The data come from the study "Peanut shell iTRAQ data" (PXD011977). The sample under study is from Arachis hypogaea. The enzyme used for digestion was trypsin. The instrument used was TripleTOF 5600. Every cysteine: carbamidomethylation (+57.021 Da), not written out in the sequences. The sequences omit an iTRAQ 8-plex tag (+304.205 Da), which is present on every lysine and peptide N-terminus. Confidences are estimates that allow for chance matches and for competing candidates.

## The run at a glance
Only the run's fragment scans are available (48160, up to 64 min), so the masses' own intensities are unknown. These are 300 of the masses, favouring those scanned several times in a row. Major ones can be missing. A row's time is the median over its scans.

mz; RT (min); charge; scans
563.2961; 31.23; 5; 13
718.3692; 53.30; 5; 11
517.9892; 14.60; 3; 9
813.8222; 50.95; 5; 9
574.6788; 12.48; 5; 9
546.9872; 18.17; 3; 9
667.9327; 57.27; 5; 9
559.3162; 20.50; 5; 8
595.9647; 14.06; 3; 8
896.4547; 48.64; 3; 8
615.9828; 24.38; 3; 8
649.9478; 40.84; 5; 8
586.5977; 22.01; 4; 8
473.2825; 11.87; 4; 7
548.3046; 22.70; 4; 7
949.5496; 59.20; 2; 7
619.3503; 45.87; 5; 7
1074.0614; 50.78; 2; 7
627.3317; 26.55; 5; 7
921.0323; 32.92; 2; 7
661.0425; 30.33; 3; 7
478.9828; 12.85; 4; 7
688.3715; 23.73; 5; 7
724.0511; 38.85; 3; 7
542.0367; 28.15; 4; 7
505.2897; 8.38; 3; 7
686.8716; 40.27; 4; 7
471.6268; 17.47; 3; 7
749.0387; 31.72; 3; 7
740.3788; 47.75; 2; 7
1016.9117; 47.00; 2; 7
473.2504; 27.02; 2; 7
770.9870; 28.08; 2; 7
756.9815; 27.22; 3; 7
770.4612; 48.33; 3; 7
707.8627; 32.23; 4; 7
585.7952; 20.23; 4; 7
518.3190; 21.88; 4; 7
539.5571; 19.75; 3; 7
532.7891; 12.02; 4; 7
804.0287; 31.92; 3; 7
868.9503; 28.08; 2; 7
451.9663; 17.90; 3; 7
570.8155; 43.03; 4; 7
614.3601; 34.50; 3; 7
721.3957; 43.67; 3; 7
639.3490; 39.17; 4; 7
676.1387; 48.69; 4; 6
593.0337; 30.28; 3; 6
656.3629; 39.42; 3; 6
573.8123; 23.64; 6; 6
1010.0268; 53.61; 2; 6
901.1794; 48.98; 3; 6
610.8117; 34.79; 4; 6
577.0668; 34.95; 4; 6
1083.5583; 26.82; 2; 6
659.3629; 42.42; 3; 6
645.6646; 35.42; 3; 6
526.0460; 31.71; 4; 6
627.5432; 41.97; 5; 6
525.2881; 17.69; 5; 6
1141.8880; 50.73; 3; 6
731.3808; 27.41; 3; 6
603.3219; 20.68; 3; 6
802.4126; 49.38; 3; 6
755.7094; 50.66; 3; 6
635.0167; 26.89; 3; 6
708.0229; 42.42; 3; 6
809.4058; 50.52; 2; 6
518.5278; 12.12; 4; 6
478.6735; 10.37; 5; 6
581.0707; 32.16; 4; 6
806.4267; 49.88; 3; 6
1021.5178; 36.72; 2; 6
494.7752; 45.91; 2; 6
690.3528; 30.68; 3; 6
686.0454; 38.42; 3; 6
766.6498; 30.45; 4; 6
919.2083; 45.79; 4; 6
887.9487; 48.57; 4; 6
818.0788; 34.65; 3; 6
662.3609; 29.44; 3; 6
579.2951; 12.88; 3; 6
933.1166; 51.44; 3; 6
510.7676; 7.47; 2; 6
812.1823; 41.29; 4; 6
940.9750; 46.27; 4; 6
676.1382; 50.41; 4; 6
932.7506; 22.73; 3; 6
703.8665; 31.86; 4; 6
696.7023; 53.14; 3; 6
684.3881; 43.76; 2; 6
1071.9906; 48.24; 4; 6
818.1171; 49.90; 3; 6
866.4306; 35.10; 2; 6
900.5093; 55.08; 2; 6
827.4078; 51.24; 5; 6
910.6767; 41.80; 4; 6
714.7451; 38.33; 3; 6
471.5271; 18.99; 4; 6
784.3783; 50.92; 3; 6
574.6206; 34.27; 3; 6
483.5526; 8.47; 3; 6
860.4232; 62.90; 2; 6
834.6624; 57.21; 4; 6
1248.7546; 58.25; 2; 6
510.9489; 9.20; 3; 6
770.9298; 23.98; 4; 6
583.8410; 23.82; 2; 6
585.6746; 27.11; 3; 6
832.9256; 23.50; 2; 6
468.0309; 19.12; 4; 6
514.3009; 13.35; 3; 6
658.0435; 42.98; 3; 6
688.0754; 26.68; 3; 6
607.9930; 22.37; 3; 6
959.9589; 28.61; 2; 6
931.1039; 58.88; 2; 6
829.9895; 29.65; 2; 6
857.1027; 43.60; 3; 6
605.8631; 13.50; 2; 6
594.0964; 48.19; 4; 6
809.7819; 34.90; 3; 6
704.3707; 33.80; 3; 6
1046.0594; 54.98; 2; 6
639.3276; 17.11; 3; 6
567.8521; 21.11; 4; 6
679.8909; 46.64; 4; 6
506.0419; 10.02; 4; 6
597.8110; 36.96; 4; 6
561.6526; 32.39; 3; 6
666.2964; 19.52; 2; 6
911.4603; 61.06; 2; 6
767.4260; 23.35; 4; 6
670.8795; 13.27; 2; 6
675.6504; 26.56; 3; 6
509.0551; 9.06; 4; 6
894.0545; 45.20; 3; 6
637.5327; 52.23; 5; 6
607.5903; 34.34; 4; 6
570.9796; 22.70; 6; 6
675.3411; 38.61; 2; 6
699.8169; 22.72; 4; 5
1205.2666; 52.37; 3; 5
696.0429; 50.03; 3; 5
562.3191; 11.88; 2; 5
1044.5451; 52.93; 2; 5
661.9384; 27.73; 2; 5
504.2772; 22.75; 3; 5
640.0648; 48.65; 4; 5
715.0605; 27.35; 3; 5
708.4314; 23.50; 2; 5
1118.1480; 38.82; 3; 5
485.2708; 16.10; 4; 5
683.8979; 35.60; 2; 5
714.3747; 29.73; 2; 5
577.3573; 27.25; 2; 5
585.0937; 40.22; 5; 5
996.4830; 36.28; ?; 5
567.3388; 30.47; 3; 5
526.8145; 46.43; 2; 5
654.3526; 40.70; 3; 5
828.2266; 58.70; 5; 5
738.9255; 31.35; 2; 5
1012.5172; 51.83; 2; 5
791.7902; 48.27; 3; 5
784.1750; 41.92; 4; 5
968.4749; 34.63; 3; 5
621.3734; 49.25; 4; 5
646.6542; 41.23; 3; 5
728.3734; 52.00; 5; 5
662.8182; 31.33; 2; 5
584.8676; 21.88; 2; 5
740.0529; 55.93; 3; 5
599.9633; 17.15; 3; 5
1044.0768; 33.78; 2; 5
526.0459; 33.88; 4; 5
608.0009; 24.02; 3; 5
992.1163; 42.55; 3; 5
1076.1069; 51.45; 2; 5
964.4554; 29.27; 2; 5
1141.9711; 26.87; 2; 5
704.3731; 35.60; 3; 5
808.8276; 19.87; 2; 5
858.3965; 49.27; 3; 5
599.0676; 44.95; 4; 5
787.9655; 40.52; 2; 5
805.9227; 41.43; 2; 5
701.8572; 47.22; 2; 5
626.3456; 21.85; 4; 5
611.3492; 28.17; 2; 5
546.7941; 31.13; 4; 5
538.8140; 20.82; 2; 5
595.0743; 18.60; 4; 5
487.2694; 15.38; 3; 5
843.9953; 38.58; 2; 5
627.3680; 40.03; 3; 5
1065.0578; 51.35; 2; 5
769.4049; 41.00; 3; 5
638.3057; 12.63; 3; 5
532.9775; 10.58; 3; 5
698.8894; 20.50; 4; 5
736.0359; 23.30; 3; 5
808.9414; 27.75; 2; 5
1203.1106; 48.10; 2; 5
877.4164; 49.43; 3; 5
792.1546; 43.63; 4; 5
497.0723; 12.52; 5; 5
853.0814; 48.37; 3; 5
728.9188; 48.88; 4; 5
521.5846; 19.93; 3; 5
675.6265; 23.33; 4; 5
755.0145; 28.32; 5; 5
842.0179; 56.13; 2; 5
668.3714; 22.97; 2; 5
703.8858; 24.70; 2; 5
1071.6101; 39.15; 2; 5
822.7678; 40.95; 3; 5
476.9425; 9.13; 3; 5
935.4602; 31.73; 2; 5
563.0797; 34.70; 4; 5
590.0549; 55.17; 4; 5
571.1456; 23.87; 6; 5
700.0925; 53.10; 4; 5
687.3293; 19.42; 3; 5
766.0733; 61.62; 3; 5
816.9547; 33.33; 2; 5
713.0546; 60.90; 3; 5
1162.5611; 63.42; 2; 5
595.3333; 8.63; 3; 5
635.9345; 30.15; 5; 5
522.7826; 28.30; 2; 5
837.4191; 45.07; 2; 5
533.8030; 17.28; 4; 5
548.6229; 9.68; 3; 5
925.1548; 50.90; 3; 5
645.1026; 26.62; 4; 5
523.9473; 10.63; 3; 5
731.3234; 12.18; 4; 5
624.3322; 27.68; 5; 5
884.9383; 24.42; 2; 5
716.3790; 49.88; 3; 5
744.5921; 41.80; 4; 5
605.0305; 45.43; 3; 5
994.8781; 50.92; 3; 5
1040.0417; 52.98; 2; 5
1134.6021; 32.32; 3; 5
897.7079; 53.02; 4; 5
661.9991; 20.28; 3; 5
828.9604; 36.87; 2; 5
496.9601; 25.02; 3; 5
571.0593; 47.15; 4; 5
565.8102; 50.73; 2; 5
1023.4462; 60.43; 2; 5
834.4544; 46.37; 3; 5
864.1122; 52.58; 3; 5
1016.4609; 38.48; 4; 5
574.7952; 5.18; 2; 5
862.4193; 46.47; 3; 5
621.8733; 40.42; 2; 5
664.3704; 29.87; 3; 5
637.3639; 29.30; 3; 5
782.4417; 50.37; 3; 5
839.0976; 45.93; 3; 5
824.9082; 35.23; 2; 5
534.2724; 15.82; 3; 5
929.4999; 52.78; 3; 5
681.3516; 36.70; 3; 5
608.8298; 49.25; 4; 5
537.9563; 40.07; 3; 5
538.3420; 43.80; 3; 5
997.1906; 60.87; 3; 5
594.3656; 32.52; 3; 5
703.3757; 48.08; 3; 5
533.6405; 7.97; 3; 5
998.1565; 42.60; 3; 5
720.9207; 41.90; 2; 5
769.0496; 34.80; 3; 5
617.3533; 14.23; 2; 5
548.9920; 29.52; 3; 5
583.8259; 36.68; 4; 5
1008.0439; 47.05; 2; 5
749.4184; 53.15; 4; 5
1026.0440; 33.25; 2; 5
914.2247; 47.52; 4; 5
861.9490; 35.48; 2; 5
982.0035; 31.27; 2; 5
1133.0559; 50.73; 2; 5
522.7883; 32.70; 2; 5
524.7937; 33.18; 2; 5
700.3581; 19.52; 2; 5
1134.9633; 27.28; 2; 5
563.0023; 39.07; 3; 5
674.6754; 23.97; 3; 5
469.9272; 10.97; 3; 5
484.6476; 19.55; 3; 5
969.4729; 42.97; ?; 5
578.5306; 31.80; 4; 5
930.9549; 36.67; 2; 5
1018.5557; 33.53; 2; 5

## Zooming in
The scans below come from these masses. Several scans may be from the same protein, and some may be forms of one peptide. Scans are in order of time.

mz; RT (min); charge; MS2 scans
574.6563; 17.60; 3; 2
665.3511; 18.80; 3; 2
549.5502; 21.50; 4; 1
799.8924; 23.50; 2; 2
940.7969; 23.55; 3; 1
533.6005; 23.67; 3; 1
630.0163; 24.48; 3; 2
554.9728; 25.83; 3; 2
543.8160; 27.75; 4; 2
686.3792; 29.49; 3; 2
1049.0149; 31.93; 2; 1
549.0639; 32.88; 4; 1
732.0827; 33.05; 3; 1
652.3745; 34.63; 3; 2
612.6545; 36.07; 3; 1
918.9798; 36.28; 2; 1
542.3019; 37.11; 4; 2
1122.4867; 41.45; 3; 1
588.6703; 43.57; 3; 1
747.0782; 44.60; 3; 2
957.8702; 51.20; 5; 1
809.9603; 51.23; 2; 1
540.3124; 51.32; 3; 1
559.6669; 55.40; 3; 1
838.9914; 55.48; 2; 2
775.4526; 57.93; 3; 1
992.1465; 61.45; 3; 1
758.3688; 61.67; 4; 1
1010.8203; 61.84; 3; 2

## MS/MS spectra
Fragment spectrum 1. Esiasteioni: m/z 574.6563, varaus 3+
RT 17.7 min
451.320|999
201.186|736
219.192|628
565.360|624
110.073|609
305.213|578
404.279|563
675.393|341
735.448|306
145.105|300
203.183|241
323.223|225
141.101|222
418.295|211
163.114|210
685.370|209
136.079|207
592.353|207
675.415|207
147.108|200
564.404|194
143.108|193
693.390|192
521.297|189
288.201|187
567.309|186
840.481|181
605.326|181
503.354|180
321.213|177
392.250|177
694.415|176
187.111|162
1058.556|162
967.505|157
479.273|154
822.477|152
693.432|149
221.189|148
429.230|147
Call: SSLTFM[Oxidation]AVNK (prob. 99%)
From: Methylenetetrahydrofolate reductase (Ahy_A01g003736, A0A445ETR1)
Ion assignments: cleaved tag at 305.213, b1 at 392.250, y1 at 451.320, b2 at 479.273, y2 at 565.360, b3 at 592.353, b4-H2O at 675.393, b5-H2O at 822.477, b5 at 840.481, b7 at 1058.556

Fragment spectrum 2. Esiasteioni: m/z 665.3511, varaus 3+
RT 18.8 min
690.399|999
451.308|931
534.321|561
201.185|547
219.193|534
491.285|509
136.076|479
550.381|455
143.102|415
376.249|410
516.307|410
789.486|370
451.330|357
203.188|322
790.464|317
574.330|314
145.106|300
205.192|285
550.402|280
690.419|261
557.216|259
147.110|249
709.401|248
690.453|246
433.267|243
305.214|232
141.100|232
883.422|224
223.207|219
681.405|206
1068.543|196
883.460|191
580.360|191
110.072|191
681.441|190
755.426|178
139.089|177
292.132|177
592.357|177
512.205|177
Call: WTYQQGSSAMVK (prob. 90%)
From: NADP-dependent oxidoreductase domain-containing protein (Ahy_A05g022678, A0A445D194)
Ion assignments: immonium Y at 136.076, cleaved tag at 305.214, b1 at 491.285, y2 at 550.381, b2-H2O at 574.330, b4 at 883.460, b6 at 1068.543

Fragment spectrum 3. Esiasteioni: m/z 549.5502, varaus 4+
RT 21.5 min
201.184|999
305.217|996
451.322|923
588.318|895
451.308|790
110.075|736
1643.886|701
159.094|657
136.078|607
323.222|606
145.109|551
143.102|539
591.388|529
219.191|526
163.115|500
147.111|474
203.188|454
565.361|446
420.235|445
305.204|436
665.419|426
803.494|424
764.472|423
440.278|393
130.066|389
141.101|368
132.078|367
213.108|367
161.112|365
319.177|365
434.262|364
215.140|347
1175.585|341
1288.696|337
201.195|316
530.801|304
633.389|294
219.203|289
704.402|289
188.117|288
Call: RLEELDDLPTEEK (prob. 90%)
From: fructose-bisphosphatase (Ahy_B03g063337, A0A444ZWW0)
Ion assignments: y1 at 451.322, b6++ at 530.801, b7++ at 588.318, b8 at 1288.696

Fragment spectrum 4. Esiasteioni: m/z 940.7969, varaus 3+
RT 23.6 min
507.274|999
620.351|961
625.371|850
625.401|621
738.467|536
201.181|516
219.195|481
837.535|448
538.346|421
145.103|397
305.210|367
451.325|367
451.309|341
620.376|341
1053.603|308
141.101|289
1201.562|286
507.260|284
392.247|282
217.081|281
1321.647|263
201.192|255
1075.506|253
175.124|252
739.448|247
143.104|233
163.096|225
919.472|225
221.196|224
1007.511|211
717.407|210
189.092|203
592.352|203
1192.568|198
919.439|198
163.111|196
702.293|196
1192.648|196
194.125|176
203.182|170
Call: SDLPSN[Deamidated]SSVEETDTSEVLSSK (prob. 95%)
From: Uncharacterized protein (Ahy_B01g055337, A0A445AVY8)
Ion assignments: int. TD at 217.081, cleaved tag at 305.210, b1 at 392.247, y1 at 451.325, b2 at 507.274, y2 at 538.346, a3 at 592.352, b3 at 620.351, y3 at 625.371, b4 at 717.407, y4 at 738.467, y5 at 837.535, b6 at 919.472, y7 at 1053.603, b8-H2O at 1075.506, b10 at 1321.647

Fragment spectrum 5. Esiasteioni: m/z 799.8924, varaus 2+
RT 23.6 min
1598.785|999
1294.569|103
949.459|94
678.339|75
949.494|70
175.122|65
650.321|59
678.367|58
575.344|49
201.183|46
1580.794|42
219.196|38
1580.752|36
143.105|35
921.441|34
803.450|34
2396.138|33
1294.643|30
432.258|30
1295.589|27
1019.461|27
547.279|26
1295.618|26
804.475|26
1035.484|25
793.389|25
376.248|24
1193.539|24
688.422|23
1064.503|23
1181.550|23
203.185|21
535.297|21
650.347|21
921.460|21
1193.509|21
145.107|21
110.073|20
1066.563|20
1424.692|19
Call: TEDGVDNLFER (prob. 99%)
From: Methylenetetrahydrofolate reductase (Ahy_A01g003736, A0A445ETR1)
Ion assignments: y1 at 175.122, b2 at 535.297, y4-NH3 at 547.279, b3 at 650.321, y5 at 678.367, y6 at 793.389, b6 at 921.441, y8 at 949.459, b7 at 1035.484, y9 at 1064.503, y10 at 1193.539, b9 at 1295.618, b10 at 1424.692, p at 1598.785
Likely interfering peptide: AQAIDPAGDAYNDEIDASVR (3+, m/z 799.05): y4 at 432.258, b3 at 575.344, b4 at 688.422, b5 at 803.450

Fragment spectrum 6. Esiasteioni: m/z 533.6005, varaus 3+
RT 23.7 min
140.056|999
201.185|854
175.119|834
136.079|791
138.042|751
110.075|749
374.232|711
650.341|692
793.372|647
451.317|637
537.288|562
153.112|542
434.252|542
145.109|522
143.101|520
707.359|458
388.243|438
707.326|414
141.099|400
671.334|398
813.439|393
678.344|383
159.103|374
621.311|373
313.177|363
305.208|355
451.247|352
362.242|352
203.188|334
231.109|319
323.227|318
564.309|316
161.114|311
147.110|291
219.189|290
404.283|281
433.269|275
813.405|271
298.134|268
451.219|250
Call: TEDGVDNLFER (prob. 98%)
From: Methylenetetrahydrofolate reductase (Ahy_A01g003736, A0A445ETR1)
Ion assignments: y1 at 175.119, cleaved tag at 305.208, y4 at 564.309, b3 at 650.341, y5 at 678.344, b4 at 707.359, y6 at 793.372

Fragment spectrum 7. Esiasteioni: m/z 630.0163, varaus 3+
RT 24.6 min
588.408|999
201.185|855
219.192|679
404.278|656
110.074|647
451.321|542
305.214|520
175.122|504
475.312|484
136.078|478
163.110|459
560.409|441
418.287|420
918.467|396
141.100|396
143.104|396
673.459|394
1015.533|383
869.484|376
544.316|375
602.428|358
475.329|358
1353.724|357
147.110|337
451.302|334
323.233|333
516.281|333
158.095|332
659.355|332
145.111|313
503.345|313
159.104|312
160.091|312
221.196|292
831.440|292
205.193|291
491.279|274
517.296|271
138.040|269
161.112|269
Call: IGLPTSPSSLDVQNR (prob. 99%)
From: Rhodanese domain-containing protein (Ahy_A04g021459, A0A445DKE1)
Ion assignments: y1-NH3 at 158.095, y1 at 175.122, cleaved tag at 305.214, b2 at 475.312, y4 at 516.281, a3 at 560.409, b3 at 588.408, y7 at 831.440, y8 at 918.467, y9 at 1015.533

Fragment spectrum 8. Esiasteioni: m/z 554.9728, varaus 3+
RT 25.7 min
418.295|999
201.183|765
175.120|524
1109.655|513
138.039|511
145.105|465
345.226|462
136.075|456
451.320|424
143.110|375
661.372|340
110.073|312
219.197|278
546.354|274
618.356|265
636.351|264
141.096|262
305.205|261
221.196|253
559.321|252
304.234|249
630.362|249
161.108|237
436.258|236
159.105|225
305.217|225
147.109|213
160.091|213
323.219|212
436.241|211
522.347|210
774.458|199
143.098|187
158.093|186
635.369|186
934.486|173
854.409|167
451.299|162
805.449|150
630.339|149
Call: MISPSNVAVDIGR (prob. 99%)
From: Geranylgeranyl diphosphate reductase, chloroplastic (Ahy_A01g000099, A0A445EJB4)
Ion assignments: y1-NH3 at 158.093, y1 at 175.120, y3 at 345.226, b1 at 436.258, y5 at 559.321, b3-H2O at 618.356, y6 at 630.362, b6 at 934.486

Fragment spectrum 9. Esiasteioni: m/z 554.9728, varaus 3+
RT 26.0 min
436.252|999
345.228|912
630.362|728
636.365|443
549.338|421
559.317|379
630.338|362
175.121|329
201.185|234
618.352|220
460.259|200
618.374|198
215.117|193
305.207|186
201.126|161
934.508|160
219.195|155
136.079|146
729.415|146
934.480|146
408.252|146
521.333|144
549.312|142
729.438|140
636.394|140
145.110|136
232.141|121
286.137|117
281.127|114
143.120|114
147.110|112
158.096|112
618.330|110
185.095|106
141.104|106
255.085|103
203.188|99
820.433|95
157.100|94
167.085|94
Same precursor as scan 8 and at about the same time. The peaks in common include that scan's b1, b6, y1, y3, y5 and y6.
Call: MISPSNVAVDIGR (prob. 99%)
From: Geranylgeranyl diphosphate reductase, chloroplastic (Ahy_A01g000099, A0A445EJB4)
Ion assignments: y1 at 175.121, y2-NH3 at 215.117, y2 at 232.141, y3 at 345.228, a1 at 408.252, b1 at 436.252, y4 at 460.259, a2 at 521.333, b2 at 549.338, y5 at 559.317, b3-H2O at 618.352, y6 at 630.362, b3 at 636.365, y7 at 729.415, b6 at 934.508

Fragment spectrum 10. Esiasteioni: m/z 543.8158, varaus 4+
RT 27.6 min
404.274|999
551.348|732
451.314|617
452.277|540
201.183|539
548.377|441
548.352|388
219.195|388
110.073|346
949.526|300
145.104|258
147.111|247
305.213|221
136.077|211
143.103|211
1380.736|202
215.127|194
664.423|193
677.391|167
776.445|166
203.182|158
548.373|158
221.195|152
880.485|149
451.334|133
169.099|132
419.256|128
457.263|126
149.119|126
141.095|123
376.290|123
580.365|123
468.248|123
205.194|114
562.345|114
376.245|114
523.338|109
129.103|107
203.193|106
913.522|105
Call: FPQVHPAAIDLVEK (prob. 90%)
From: Mitogen-activated protein kinase (Ahy_A03g011434, A0A445DQP0)
Ion assignments: immonium H at 110.073, cleaved tag at 305.213, y1 at 451.314, b1 at 452.277, b5++ at 457.263, int. PAAID at 468.248, y2-H2O at 562.345, y2 at 580.365, b3 at 677.391, b5 at 913.522, b10 at 1380.736

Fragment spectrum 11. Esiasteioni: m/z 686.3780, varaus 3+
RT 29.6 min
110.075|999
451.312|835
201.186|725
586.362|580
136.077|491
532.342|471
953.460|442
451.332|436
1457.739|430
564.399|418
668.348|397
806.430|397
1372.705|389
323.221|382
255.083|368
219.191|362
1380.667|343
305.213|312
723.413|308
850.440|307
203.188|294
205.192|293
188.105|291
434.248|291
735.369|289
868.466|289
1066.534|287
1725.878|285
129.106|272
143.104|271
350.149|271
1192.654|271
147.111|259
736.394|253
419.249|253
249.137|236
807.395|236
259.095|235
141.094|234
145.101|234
Call: TFDLSPHDYILK (prob. 90%)
From: Aspartic proteinase (Ahy_B04g069480, A0A444ZCR5)
Ion assignments: immonium Y at 136.077, cleaved tag at 305.213, y1 at 451.312, y2 at 564.399, b3 at 668.348, b5 at 868.466, b9 at 1380.667

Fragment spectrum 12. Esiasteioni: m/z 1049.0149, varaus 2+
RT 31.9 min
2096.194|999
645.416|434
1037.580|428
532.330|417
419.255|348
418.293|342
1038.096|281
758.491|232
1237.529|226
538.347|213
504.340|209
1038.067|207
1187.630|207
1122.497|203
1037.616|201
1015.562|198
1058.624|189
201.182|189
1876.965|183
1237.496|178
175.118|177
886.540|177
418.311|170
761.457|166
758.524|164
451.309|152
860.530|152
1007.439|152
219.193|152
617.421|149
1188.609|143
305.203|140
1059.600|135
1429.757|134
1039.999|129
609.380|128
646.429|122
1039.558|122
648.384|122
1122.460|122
Call: ITELVN[Deamidated]DTLASEESDR (prob. 75%)
From: 3'(2'),5'-bisphosphate nucleotidase (Ahy_B03g062042, A0A444ZSZ3), if the peptide is right
Ion assignments: y1 at 175.118, b1 at 418.293, b3 at 648.384, b4 at 761.457, b5 at 860.530, y9 at 1007.439, p-H2O++ at 1039.999, y10 at 1122.497, y11 at 1237.529

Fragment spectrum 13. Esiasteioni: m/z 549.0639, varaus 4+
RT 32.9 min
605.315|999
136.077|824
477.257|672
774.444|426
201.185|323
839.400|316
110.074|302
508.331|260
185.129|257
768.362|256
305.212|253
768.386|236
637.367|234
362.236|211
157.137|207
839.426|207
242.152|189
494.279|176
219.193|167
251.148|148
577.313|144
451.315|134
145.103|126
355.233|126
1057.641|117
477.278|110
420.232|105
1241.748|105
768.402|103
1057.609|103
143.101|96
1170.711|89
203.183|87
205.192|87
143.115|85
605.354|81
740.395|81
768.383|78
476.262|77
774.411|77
Call: GDQYAIALGLLHEGK (prob. 99%)
From: 3'(2'),5'-bisphosphate nucleotidase (Ahy_B03g062042, A0A444ZSZ3)
Ion assignments: immonium Y at 136.077, int. AI at 185.129, int. LH at 251.148, cleaved tag at 305.212, int. IALG at 355.233, b1 at 362.236, y1 at 451.315, b2 at 477.257, y2 at 508.331, a3 at 577.313, b3 at 605.315, b4 at 768.383, y4 at 774.444, b5 at 839.426, y7 at 1057.641, y8 at 1170.711, y9 at 1241.748

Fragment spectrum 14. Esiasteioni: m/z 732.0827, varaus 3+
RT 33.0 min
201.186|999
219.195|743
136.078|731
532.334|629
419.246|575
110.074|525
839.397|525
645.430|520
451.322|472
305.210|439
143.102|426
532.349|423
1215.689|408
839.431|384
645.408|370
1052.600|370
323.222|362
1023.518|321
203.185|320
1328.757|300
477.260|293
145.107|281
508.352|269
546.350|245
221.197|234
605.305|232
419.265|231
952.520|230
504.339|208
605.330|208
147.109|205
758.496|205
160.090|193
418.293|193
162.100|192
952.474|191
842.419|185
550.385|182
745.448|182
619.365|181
Call: GDQYAIALGLLHEGK picked at isotope +1 (prob. 50%)
From: 3'(2'),5'-bisphosphate nucleotidase (Ahy_B03g062042, A0A444ZSZ3), if the peptide is right
Ion assignments: immonium H at 110.074, immonium Y at 136.078, y1 at 451.322, b2 at 477.260, y2 at 508.352, b3 at 605.330, y3-H2O at 619.365, b5 at 839.431, b6 at 952.520

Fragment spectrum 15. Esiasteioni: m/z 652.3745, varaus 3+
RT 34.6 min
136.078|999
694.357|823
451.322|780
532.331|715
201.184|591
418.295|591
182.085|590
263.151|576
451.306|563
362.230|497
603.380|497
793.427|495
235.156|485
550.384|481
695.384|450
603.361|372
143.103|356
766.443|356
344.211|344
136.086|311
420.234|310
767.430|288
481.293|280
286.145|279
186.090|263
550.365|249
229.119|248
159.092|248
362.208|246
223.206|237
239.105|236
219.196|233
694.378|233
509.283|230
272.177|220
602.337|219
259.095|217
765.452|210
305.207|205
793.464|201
Call: none found

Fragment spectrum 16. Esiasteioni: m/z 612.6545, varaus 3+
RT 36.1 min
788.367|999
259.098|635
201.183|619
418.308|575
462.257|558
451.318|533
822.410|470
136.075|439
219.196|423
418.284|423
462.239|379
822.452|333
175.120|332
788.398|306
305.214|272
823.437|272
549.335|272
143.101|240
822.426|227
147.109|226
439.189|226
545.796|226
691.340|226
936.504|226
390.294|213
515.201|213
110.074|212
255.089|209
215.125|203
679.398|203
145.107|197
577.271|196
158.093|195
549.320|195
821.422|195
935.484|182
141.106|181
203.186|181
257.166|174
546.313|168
Call: LMTGDLIPNDGMVR (prob. 90%)
From: ABC transporter domain-containing protein (Ahy_B03g068566, A0A445AAB0)
Ion assignments: y1-NH3 at 158.093, y1 at 175.120, y2-NH3 at 257.166, cleaved tag at 305.214, a1 at 390.294, y4 at 462.257, b2 at 549.335, y5 at 577.271, y7 at 788.367, b5 at 822.426

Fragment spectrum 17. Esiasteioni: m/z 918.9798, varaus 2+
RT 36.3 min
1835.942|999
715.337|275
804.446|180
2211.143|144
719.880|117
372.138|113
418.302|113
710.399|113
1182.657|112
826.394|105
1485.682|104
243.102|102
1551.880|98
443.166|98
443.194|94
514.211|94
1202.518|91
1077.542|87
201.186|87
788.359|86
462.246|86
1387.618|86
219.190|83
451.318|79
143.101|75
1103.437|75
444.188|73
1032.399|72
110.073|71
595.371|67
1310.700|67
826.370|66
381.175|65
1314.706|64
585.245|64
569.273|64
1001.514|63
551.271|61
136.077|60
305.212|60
Call: LMTGDLIPNDGMVR picked at isotope +1 (prob. 60%)
From: ABC transporter domain-containing protein (Ahy_B03g068566, A0A445AAB0), if the peptide is right
Ion assignments: cleaved tag at 305.212, b1 at 418.302, y4 at 462.246, y7 at 788.359

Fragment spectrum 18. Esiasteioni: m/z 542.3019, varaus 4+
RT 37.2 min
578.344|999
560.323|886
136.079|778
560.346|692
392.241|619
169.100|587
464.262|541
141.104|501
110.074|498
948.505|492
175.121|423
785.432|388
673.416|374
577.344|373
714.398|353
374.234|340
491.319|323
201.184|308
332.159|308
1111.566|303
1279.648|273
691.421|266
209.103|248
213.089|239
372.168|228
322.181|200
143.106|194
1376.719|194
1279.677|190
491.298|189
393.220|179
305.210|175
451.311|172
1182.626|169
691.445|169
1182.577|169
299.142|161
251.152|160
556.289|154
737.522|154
Call: SVSIVPPAYYAHLAAFR (prob. 99%)
From: Protein argonaute (Ahy_B03g068595, A0A445AA76)
Ion assignments: immonium H at 110.074, y1 at 175.121, int. AH at 209.103, int. HL at 251.152, cleaved tag at 305.210, int. PAY at 332.159, int. YAH at 372.168, b1 at 392.241, y3 at 393.220, y4 at 464.262, b2 at 491.319, y9++ at 556.289, b3-H2O at 560.323, y5 at 577.344, b3 at 578.344, b4-H2O at 673.416, b4 at 691.421, y6 at 714.398, y7 at 785.432, y8 at 948.505, y9 at 1111.566, y10 at 1182.626, y11 at 1279.648, y12 at 1376.719

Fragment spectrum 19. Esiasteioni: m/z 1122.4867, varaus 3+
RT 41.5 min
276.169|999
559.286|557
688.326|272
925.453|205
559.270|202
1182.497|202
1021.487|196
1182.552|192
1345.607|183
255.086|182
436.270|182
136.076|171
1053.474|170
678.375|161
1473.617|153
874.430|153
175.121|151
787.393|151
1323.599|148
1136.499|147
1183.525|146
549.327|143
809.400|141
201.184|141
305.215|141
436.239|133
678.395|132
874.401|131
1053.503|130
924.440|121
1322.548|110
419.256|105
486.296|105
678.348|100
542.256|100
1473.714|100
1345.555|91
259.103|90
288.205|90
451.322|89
Call: SQEDSDSEFESTDESEIGSEDLDELLR (prob. 60%)
From: Ubiquitin-like protease family profile domain-containing protein (Ahy_B01g052154, A0A445ANN3), if the peptide is right
Ion assignments: y1 at 175.121, y2 at 288.205, cleaved tag at 305.215, b7 at 1053.474, b8 at 1182.497
Likely interfering peptide: MLEMDEEYQGNVEATGEDFSVEPADTR (3+, m/z 1122.82): y2 at 276.169, y5 at 559.286, b3 at 678.375, y6 at 688.326, y7 at 787.393, y8 at 874.430

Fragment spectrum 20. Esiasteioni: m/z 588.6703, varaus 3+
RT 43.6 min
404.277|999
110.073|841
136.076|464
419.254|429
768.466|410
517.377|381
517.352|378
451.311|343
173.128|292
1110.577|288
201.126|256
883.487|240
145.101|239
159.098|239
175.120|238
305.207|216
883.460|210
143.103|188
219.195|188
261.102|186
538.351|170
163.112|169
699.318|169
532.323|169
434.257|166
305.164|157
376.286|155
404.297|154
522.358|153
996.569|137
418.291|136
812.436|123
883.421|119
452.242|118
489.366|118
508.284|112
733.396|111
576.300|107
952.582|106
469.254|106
Call: VLHNIAITEFFR (prob. 99%)
From: Uncharacterized protein (Ahy_B01g055337, A0A445AVY8)
Ion assignments: immonium H at 110.073, y1 at 175.120, y2-NH3 at 305.164, a1 at 376.286, b1 at 404.277, y3 at 469.254, a2 at 489.366, b4 at 768.466, y6 at 812.436, y7 at 883.460, b6 at 952.582, y8 at 996.569, y9 at 1110.577

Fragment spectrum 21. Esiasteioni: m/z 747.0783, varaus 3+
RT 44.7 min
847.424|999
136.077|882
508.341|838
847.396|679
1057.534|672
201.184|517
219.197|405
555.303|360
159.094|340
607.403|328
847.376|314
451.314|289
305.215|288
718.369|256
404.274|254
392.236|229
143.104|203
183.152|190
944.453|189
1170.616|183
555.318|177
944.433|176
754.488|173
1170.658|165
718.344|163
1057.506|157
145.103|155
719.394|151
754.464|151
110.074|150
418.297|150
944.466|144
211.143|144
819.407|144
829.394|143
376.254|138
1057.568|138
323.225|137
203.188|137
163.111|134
Call: SYYEPILVTDFVGK (prob. 99%)
From: Protein argonaute (Ahy_B03g068595, A0A445AA76)
Ion assignments: immonium Y at 136.077, int. PI at 211.143, y1 at 451.314, y2 at 508.341, b2 at 555.303, y3 at 607.403, b3 at 718.369, y4 at 754.488, b4-H2O at 829.394, b4 at 847.424, b5 at 944.466, b6 at 1057.568, b7 at 1170.616

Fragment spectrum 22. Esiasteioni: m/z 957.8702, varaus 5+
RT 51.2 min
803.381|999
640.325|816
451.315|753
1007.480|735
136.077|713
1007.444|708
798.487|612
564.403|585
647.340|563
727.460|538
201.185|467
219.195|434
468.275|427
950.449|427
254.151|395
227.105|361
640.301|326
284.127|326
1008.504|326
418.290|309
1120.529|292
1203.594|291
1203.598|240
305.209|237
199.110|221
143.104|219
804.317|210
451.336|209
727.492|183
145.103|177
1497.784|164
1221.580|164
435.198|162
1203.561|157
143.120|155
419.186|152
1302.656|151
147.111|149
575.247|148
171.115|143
Call: YGDYFGITVAGYPEAHPDVIGSDGLATPEGYQNDLAYLK (prob. 60%)
From: Methylenetetrahydrofolate reductase (Ahy_A01g003736, A0A445ETR1), if the peptide is right
Ion assignments: immonium Y at 136.077, cleaved tag at 305.209, int. PEAH at 435.198, y1 at 451.315, b1 at 468.275, y2 at 564.403, int. PEGYQ at 575.247, b3 at 640.325, y3 at 727.460, b4 at 803.381, b5 at 950.449, b6 at 1007.480, b18-H2O++ at 1120.529, b8-H2O at 1203.598, b9-H2O at 1302.656

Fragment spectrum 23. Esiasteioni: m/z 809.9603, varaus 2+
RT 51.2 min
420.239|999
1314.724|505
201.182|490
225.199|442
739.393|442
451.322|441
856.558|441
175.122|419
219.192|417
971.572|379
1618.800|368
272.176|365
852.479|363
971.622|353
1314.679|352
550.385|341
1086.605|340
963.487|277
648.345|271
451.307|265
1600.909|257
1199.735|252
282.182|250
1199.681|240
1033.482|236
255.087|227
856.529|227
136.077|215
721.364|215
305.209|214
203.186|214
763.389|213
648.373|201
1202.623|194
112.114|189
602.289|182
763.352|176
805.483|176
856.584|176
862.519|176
Call: DIDDSLIAAIIR (prob. 99%)
From: Rhodanese domain-containing protein (Ahy_A04g021459, A0A445DKE1)
Ion assignments: y1 at 175.122, cleaved tag at 305.209, b1 at 420.239, b3 at 648.345, b4 at 763.389, y8 at 856.558, b6 at 963.487, y9 at 971.572, y10 at 1086.605, y11 at 1199.681

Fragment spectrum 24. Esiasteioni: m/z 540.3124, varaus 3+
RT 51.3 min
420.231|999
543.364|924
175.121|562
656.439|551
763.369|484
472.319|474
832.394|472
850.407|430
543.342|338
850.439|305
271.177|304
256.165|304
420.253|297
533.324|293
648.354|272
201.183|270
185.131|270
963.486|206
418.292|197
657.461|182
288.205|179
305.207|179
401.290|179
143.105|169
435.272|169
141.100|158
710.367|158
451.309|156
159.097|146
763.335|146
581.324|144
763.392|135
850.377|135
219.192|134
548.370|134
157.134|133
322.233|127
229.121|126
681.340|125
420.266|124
The same neutral mass as scan 23, in a different charge state and at about the same time. The peaks in common include scan 23's b3, b6 and y1.
Call: DIDDSLIAAIIR (prob. 99%)
From: Rhodanese domain-containing protein (Ahy_A04g021459, A0A445DKE1)
Ion assignments: y1 at 175.121, int. ID at 229.121, int. IAA at 256.165, y2-NH3 at 271.177, y2 at 288.205, y3 at 401.290, y8-NH3++ at 420.266, y4 at 472.319, b2 at 533.324, y5 at 543.364, b3 at 648.354, y6 at 656.439, b4 at 763.369, b5-H2O at 832.394, b5 at 850.407, b6 at 963.486

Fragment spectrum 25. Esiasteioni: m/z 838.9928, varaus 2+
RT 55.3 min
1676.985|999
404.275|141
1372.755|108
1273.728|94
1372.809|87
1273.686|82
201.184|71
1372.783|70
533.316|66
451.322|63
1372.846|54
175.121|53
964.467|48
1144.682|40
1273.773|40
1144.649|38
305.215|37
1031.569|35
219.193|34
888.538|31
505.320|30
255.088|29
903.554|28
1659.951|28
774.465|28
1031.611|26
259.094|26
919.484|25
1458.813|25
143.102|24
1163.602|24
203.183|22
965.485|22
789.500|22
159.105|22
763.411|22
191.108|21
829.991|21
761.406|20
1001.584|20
Call: VELQNLIQFLR (prob. 99%)
From: Protein argonaute (Ahy_B03g068595, A0A445AA76)
Ion assignments: y1 at 175.121, cleaved tag at 305.215, b1 at 404.275, a2 at 505.320, b2 at 533.316, b4 at 774.465, y6 at 789.500, p-H2O++ at 829.991, y7 at 903.554, b6 at 1001.584, y8 at 1031.611, y9 at 1144.682, y10 at 1273.728, b9-NH3 at 1372.783

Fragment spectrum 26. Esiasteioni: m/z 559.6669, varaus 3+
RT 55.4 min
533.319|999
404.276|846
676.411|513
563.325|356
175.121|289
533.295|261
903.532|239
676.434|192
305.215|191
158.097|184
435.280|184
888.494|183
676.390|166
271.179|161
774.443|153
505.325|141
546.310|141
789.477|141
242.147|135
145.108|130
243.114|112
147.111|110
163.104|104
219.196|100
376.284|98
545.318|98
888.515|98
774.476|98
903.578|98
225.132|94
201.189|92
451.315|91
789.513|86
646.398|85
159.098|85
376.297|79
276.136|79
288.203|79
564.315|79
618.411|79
Same neutral mass as scan 25, in a different charge state and at about the same time. Recurring here: that scan's b1, b2, b4, y1 and y6.
Call: VELQNLIQFLR (prob. 99%)
From: Protein argonaute (Ahy_B03g068595, A0A445AA76)
Ion assignments: y1 at 175.121, int. LQ at 242.147, y2-NH3 at 271.179, int. QF at 276.136, y2 at 288.203, a1 at 376.284, b1 at 404.276, y3 at 435.280, a2 at 505.325, b2 at 533.319, y4-H2O at 545.318, y4-NH3 at 546.310, y4 at 563.325, a3 at 618.411, b3 at 646.398, y5 at 676.411, b4 at 774.476, y6 at 789.513, b5 at 888.515, y7 at 903.532

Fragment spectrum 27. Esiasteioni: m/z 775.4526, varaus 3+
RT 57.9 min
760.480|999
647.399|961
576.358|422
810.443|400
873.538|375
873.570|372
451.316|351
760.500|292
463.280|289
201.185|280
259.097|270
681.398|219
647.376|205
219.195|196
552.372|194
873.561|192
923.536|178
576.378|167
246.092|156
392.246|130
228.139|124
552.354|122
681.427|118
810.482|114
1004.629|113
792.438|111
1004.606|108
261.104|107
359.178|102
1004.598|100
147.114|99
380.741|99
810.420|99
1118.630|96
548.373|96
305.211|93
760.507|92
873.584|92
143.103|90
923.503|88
Call: SALAILMNLGLIEETK (prob. 99%)
From: Methylenetetrahydrofolate reductase (Ahy_A01g003736, A0A445ETR1)
Ion assignments: cleaved tag at 305.211, b1 at 392.246, y1 at 451.316, b2 at 463.280, a3 at 548.373, y2 at 552.372, b3 at 576.358, b4 at 647.399, y3 at 681.398, b5 at 760.480, y4-H2O at 792.438, y4 at 810.443, b6 at 873.570, y5 at 923.536, b7 at 1004.606

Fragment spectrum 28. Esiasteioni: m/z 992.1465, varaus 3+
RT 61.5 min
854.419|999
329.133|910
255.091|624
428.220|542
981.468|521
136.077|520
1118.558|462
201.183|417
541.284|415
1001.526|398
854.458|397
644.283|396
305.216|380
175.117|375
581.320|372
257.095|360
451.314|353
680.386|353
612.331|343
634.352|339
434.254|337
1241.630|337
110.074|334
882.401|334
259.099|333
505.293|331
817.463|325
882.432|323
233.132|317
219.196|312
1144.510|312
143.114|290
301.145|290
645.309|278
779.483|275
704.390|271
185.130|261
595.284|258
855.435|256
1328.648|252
Call: EAFN[Deamidated]DVYIAYELMDTDLHQIIR (prob. 70%)
From: Mitogen-activated protein kinase (Ahy_A03g011434, A0A445DQP0), if the peptide is right
Ion assignments: immonium H at 110.074, immonium Y at 136.077, y1 at 175.117, b1 at 434.254, b2 at 505.293, b3-H2O at 634.352, y6 at 779.483, b5 at 882.401, b6 at 981.468, y10 at 1241.630, b9 at 1328.648

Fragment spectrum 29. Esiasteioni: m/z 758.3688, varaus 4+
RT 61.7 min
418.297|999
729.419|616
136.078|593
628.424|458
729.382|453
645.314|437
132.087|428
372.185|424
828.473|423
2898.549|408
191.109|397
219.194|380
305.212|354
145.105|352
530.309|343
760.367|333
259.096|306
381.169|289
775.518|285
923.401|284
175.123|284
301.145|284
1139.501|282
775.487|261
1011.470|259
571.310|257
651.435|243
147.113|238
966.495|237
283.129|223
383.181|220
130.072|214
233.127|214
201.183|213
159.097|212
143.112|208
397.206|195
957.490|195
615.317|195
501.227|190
Call: LPLFLGSLEDMEELESYDDVQQR (prob. 90%)
From: fructose-bisphosphatase (Ahy_B03g063337, A0A444ZWW0)
Ion assignments: immonium Y at 136.078, cleaved tag at 305.212, b1 at 418.297, y4 at 530.309, b3 at 628.424, y6 at 760.367, b4 at 775.487, y9 at 1139.501

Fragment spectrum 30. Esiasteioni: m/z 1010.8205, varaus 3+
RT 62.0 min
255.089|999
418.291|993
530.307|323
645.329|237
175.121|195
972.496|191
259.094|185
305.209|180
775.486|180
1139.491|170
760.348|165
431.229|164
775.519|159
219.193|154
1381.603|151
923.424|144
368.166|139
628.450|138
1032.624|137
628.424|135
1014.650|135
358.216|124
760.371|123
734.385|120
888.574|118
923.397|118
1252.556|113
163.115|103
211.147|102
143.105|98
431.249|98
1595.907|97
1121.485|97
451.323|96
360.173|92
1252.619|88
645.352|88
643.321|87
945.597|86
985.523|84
Same neutral mass as scan 29, in a different charge state and at about the same time. Shared peaks include that scan's b1, b3, b4 and y9.
Call: LPLFLGSLEDMEELESYDDVQQR (prob. 99%)
From: fructose-bisphosphatase (Ahy_B03g063337, A0A444ZWW0)
Ion assignments: y1 at 175.121, cleaved tag at 305.209, b1 at 418.291, y3 at 431.229, b3 at 628.424, y5 at 645.329, y6 at 760.348, b4 at 775.486, b5 at 888.574, y7 at 923.424, b6 at 945.597, b7 at 1032.624, y9-H2O at 1121.485, y9 at 1139.491, y10 at 1252.556, y11 at 1381.603

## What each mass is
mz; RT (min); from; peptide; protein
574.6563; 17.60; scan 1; SSLTFM[Oxidation]AVNK; Methylenetetrahydrofolate reductase (A0A445ETR1)
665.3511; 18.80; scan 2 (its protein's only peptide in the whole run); WTYQQGSSAMVK; NADP-dependent oxidoreductase domain-containing protein (A0A445D194) (rests on one peptide)
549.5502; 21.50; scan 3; RLEELDDLPTEEK; fructose-bisphosphatase (A0A444ZWW0)
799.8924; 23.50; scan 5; TEDGVDNLFER; Methylenetetrahydrofolate reductase (A0A445ETR1)
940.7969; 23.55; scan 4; SDLPSN[Deamidated]SSVEETDTSEVLSSK; Uncharacterized protein (A0A445AVY8)
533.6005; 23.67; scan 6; TEDGVDNLFER; Methylenetetrahydrofolate reductase (A0A445ETR1)
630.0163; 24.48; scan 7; IGLPTSPSSLDVQNR; Rhodanese domain-containing protein (A0A445DKE1)
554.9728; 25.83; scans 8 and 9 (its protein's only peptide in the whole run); MISPSNVAVDIGR; Geranylgeranyl diphosphate reductase, chloroplastic (A0A445EJB4) (rests on one peptide)
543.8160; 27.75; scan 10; FPQVHPAAIDLVEK; Mitogen-activated protein kinase (A0A445DQP0)
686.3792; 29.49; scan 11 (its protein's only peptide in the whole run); TFDLSPHDYILK; Aspartic proteinase (A0A444ZCR5) (rests on one peptide)
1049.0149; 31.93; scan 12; ITELVN[Deamidated]DTLASEESDR (uncertain); 3'(2'),5'-bisphosphate nucleotidase (A0A444ZSZ3), if the peptide is right
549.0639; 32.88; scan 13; GDQYAIALGLLHEGK; 3'(2'),5'-bisphosphate nucleotidase (A0A444ZSZ3)
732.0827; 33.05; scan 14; GDQYAIALGLLHEGK picked at isotope +1 (uncertain); 3'(2'),5'-bisphosphate nucleotidase (A0A444ZSZ3), if the peptide is right
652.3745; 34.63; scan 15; no label; -
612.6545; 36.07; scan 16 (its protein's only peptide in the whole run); LMTGDLIPNDGMVR; ABC transporter domain-containing protein (A0A445AAB0) (rests on one peptide)
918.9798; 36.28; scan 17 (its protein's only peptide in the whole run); LMTGDLIPNDGMVR picked at isotope +1 (uncertain); ABC transporter domain-containing protein (A0A445AAB0), if the peptide is right (rests on one peptide)
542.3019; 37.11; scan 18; SVSIVPPAYYAHLAAFR; Protein argonaute (A0A445AA76)
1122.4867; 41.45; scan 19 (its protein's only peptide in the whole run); SQEDSDSEFESTDESEIGSEDLDELLR (uncertain); Ubiquitin-like protease family profile domain-containing protein (A0A445ANN3), if the peptide is right (rests on one peptide)
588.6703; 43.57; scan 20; VLHNIAITEFFR; Uncharacterized protein (A0A445AVY8)
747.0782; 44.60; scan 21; SYYEPILVTDFVGK; Protein argonaute (A0A445AA76)
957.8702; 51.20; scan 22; YGDYFGITVAGYPEAHPDVIGSDGLATPEGYQNDLAYLK (uncertain); Methylenetetrahydrofolate reductase (A0A445ETR1), if the peptide is right
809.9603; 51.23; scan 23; DIDDSLIAAIIR; Rhodanese domain-containing protein (A0A445DKE1)
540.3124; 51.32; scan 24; DIDDSLIAAIIR; Rhodanese domain-containing protein (A0A445DKE1)
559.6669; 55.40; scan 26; VELQNLIQFLR; Protein argonaute (A0A445AA76)
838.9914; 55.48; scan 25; VELQNLIQFLR; Protein argonaute (A0A445AA76)
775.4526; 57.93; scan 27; SALAILMNLGLIEETK; Methylenetetrahydrofolate reductase (A0A445ETR1)
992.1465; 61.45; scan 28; EAFN[Deamidated]DVYIAYELMDTDLHQIIR (uncertain); Mitogen-activated protein kinase (A0A445DQP0), if the peptide is right
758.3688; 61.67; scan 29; LPLFLGSLEDMEELESYDDVQQR; fructose-bisphosphatase (A0A444ZWW0)
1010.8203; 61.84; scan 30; LPLFLGSLEDMEELESYDDVQQR; fructose-bisphosphatase (A0A444ZWW0)

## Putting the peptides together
- Scans 1, 5, 6 and 27: 3 peptides of Methylenetetrahydrofolate reductase (Ahy_A01g003736, A0A445ETR1). These scans cover residues 29-39, 294-309 and 492-501 of its 596 residues. Scan 22 may belong here too.
- Scans 3, 29 and 30: 2 peptides of fructose-bisphosphatase (Ahy_B03g063337, A0A444ZWW0). These scans cover residues 139-151 and 313-335 of its 342 residues.
- Scans 4 and 20: 2 peptides of Uncharacterized protein (Ahy_B01g055337, A0A445AVY8). These scans cover residues 69-80 and 573-593 of its 853 residues.
- Scans 7, 23 and 24: 2 peptides of Rhodanese domain-containing protein (Ahy_A04g021459, A0A445DKE1). These scans cover residues 440-451 and 608-622 of its 656 residues.
- Scans 18, 21, 25 and 26: 3 peptides of Protein argonaute (Ahy_B03g068595, A0A445AA76). These scans cover residues 237-247, 324-337 and 911-927 of its 968 residues.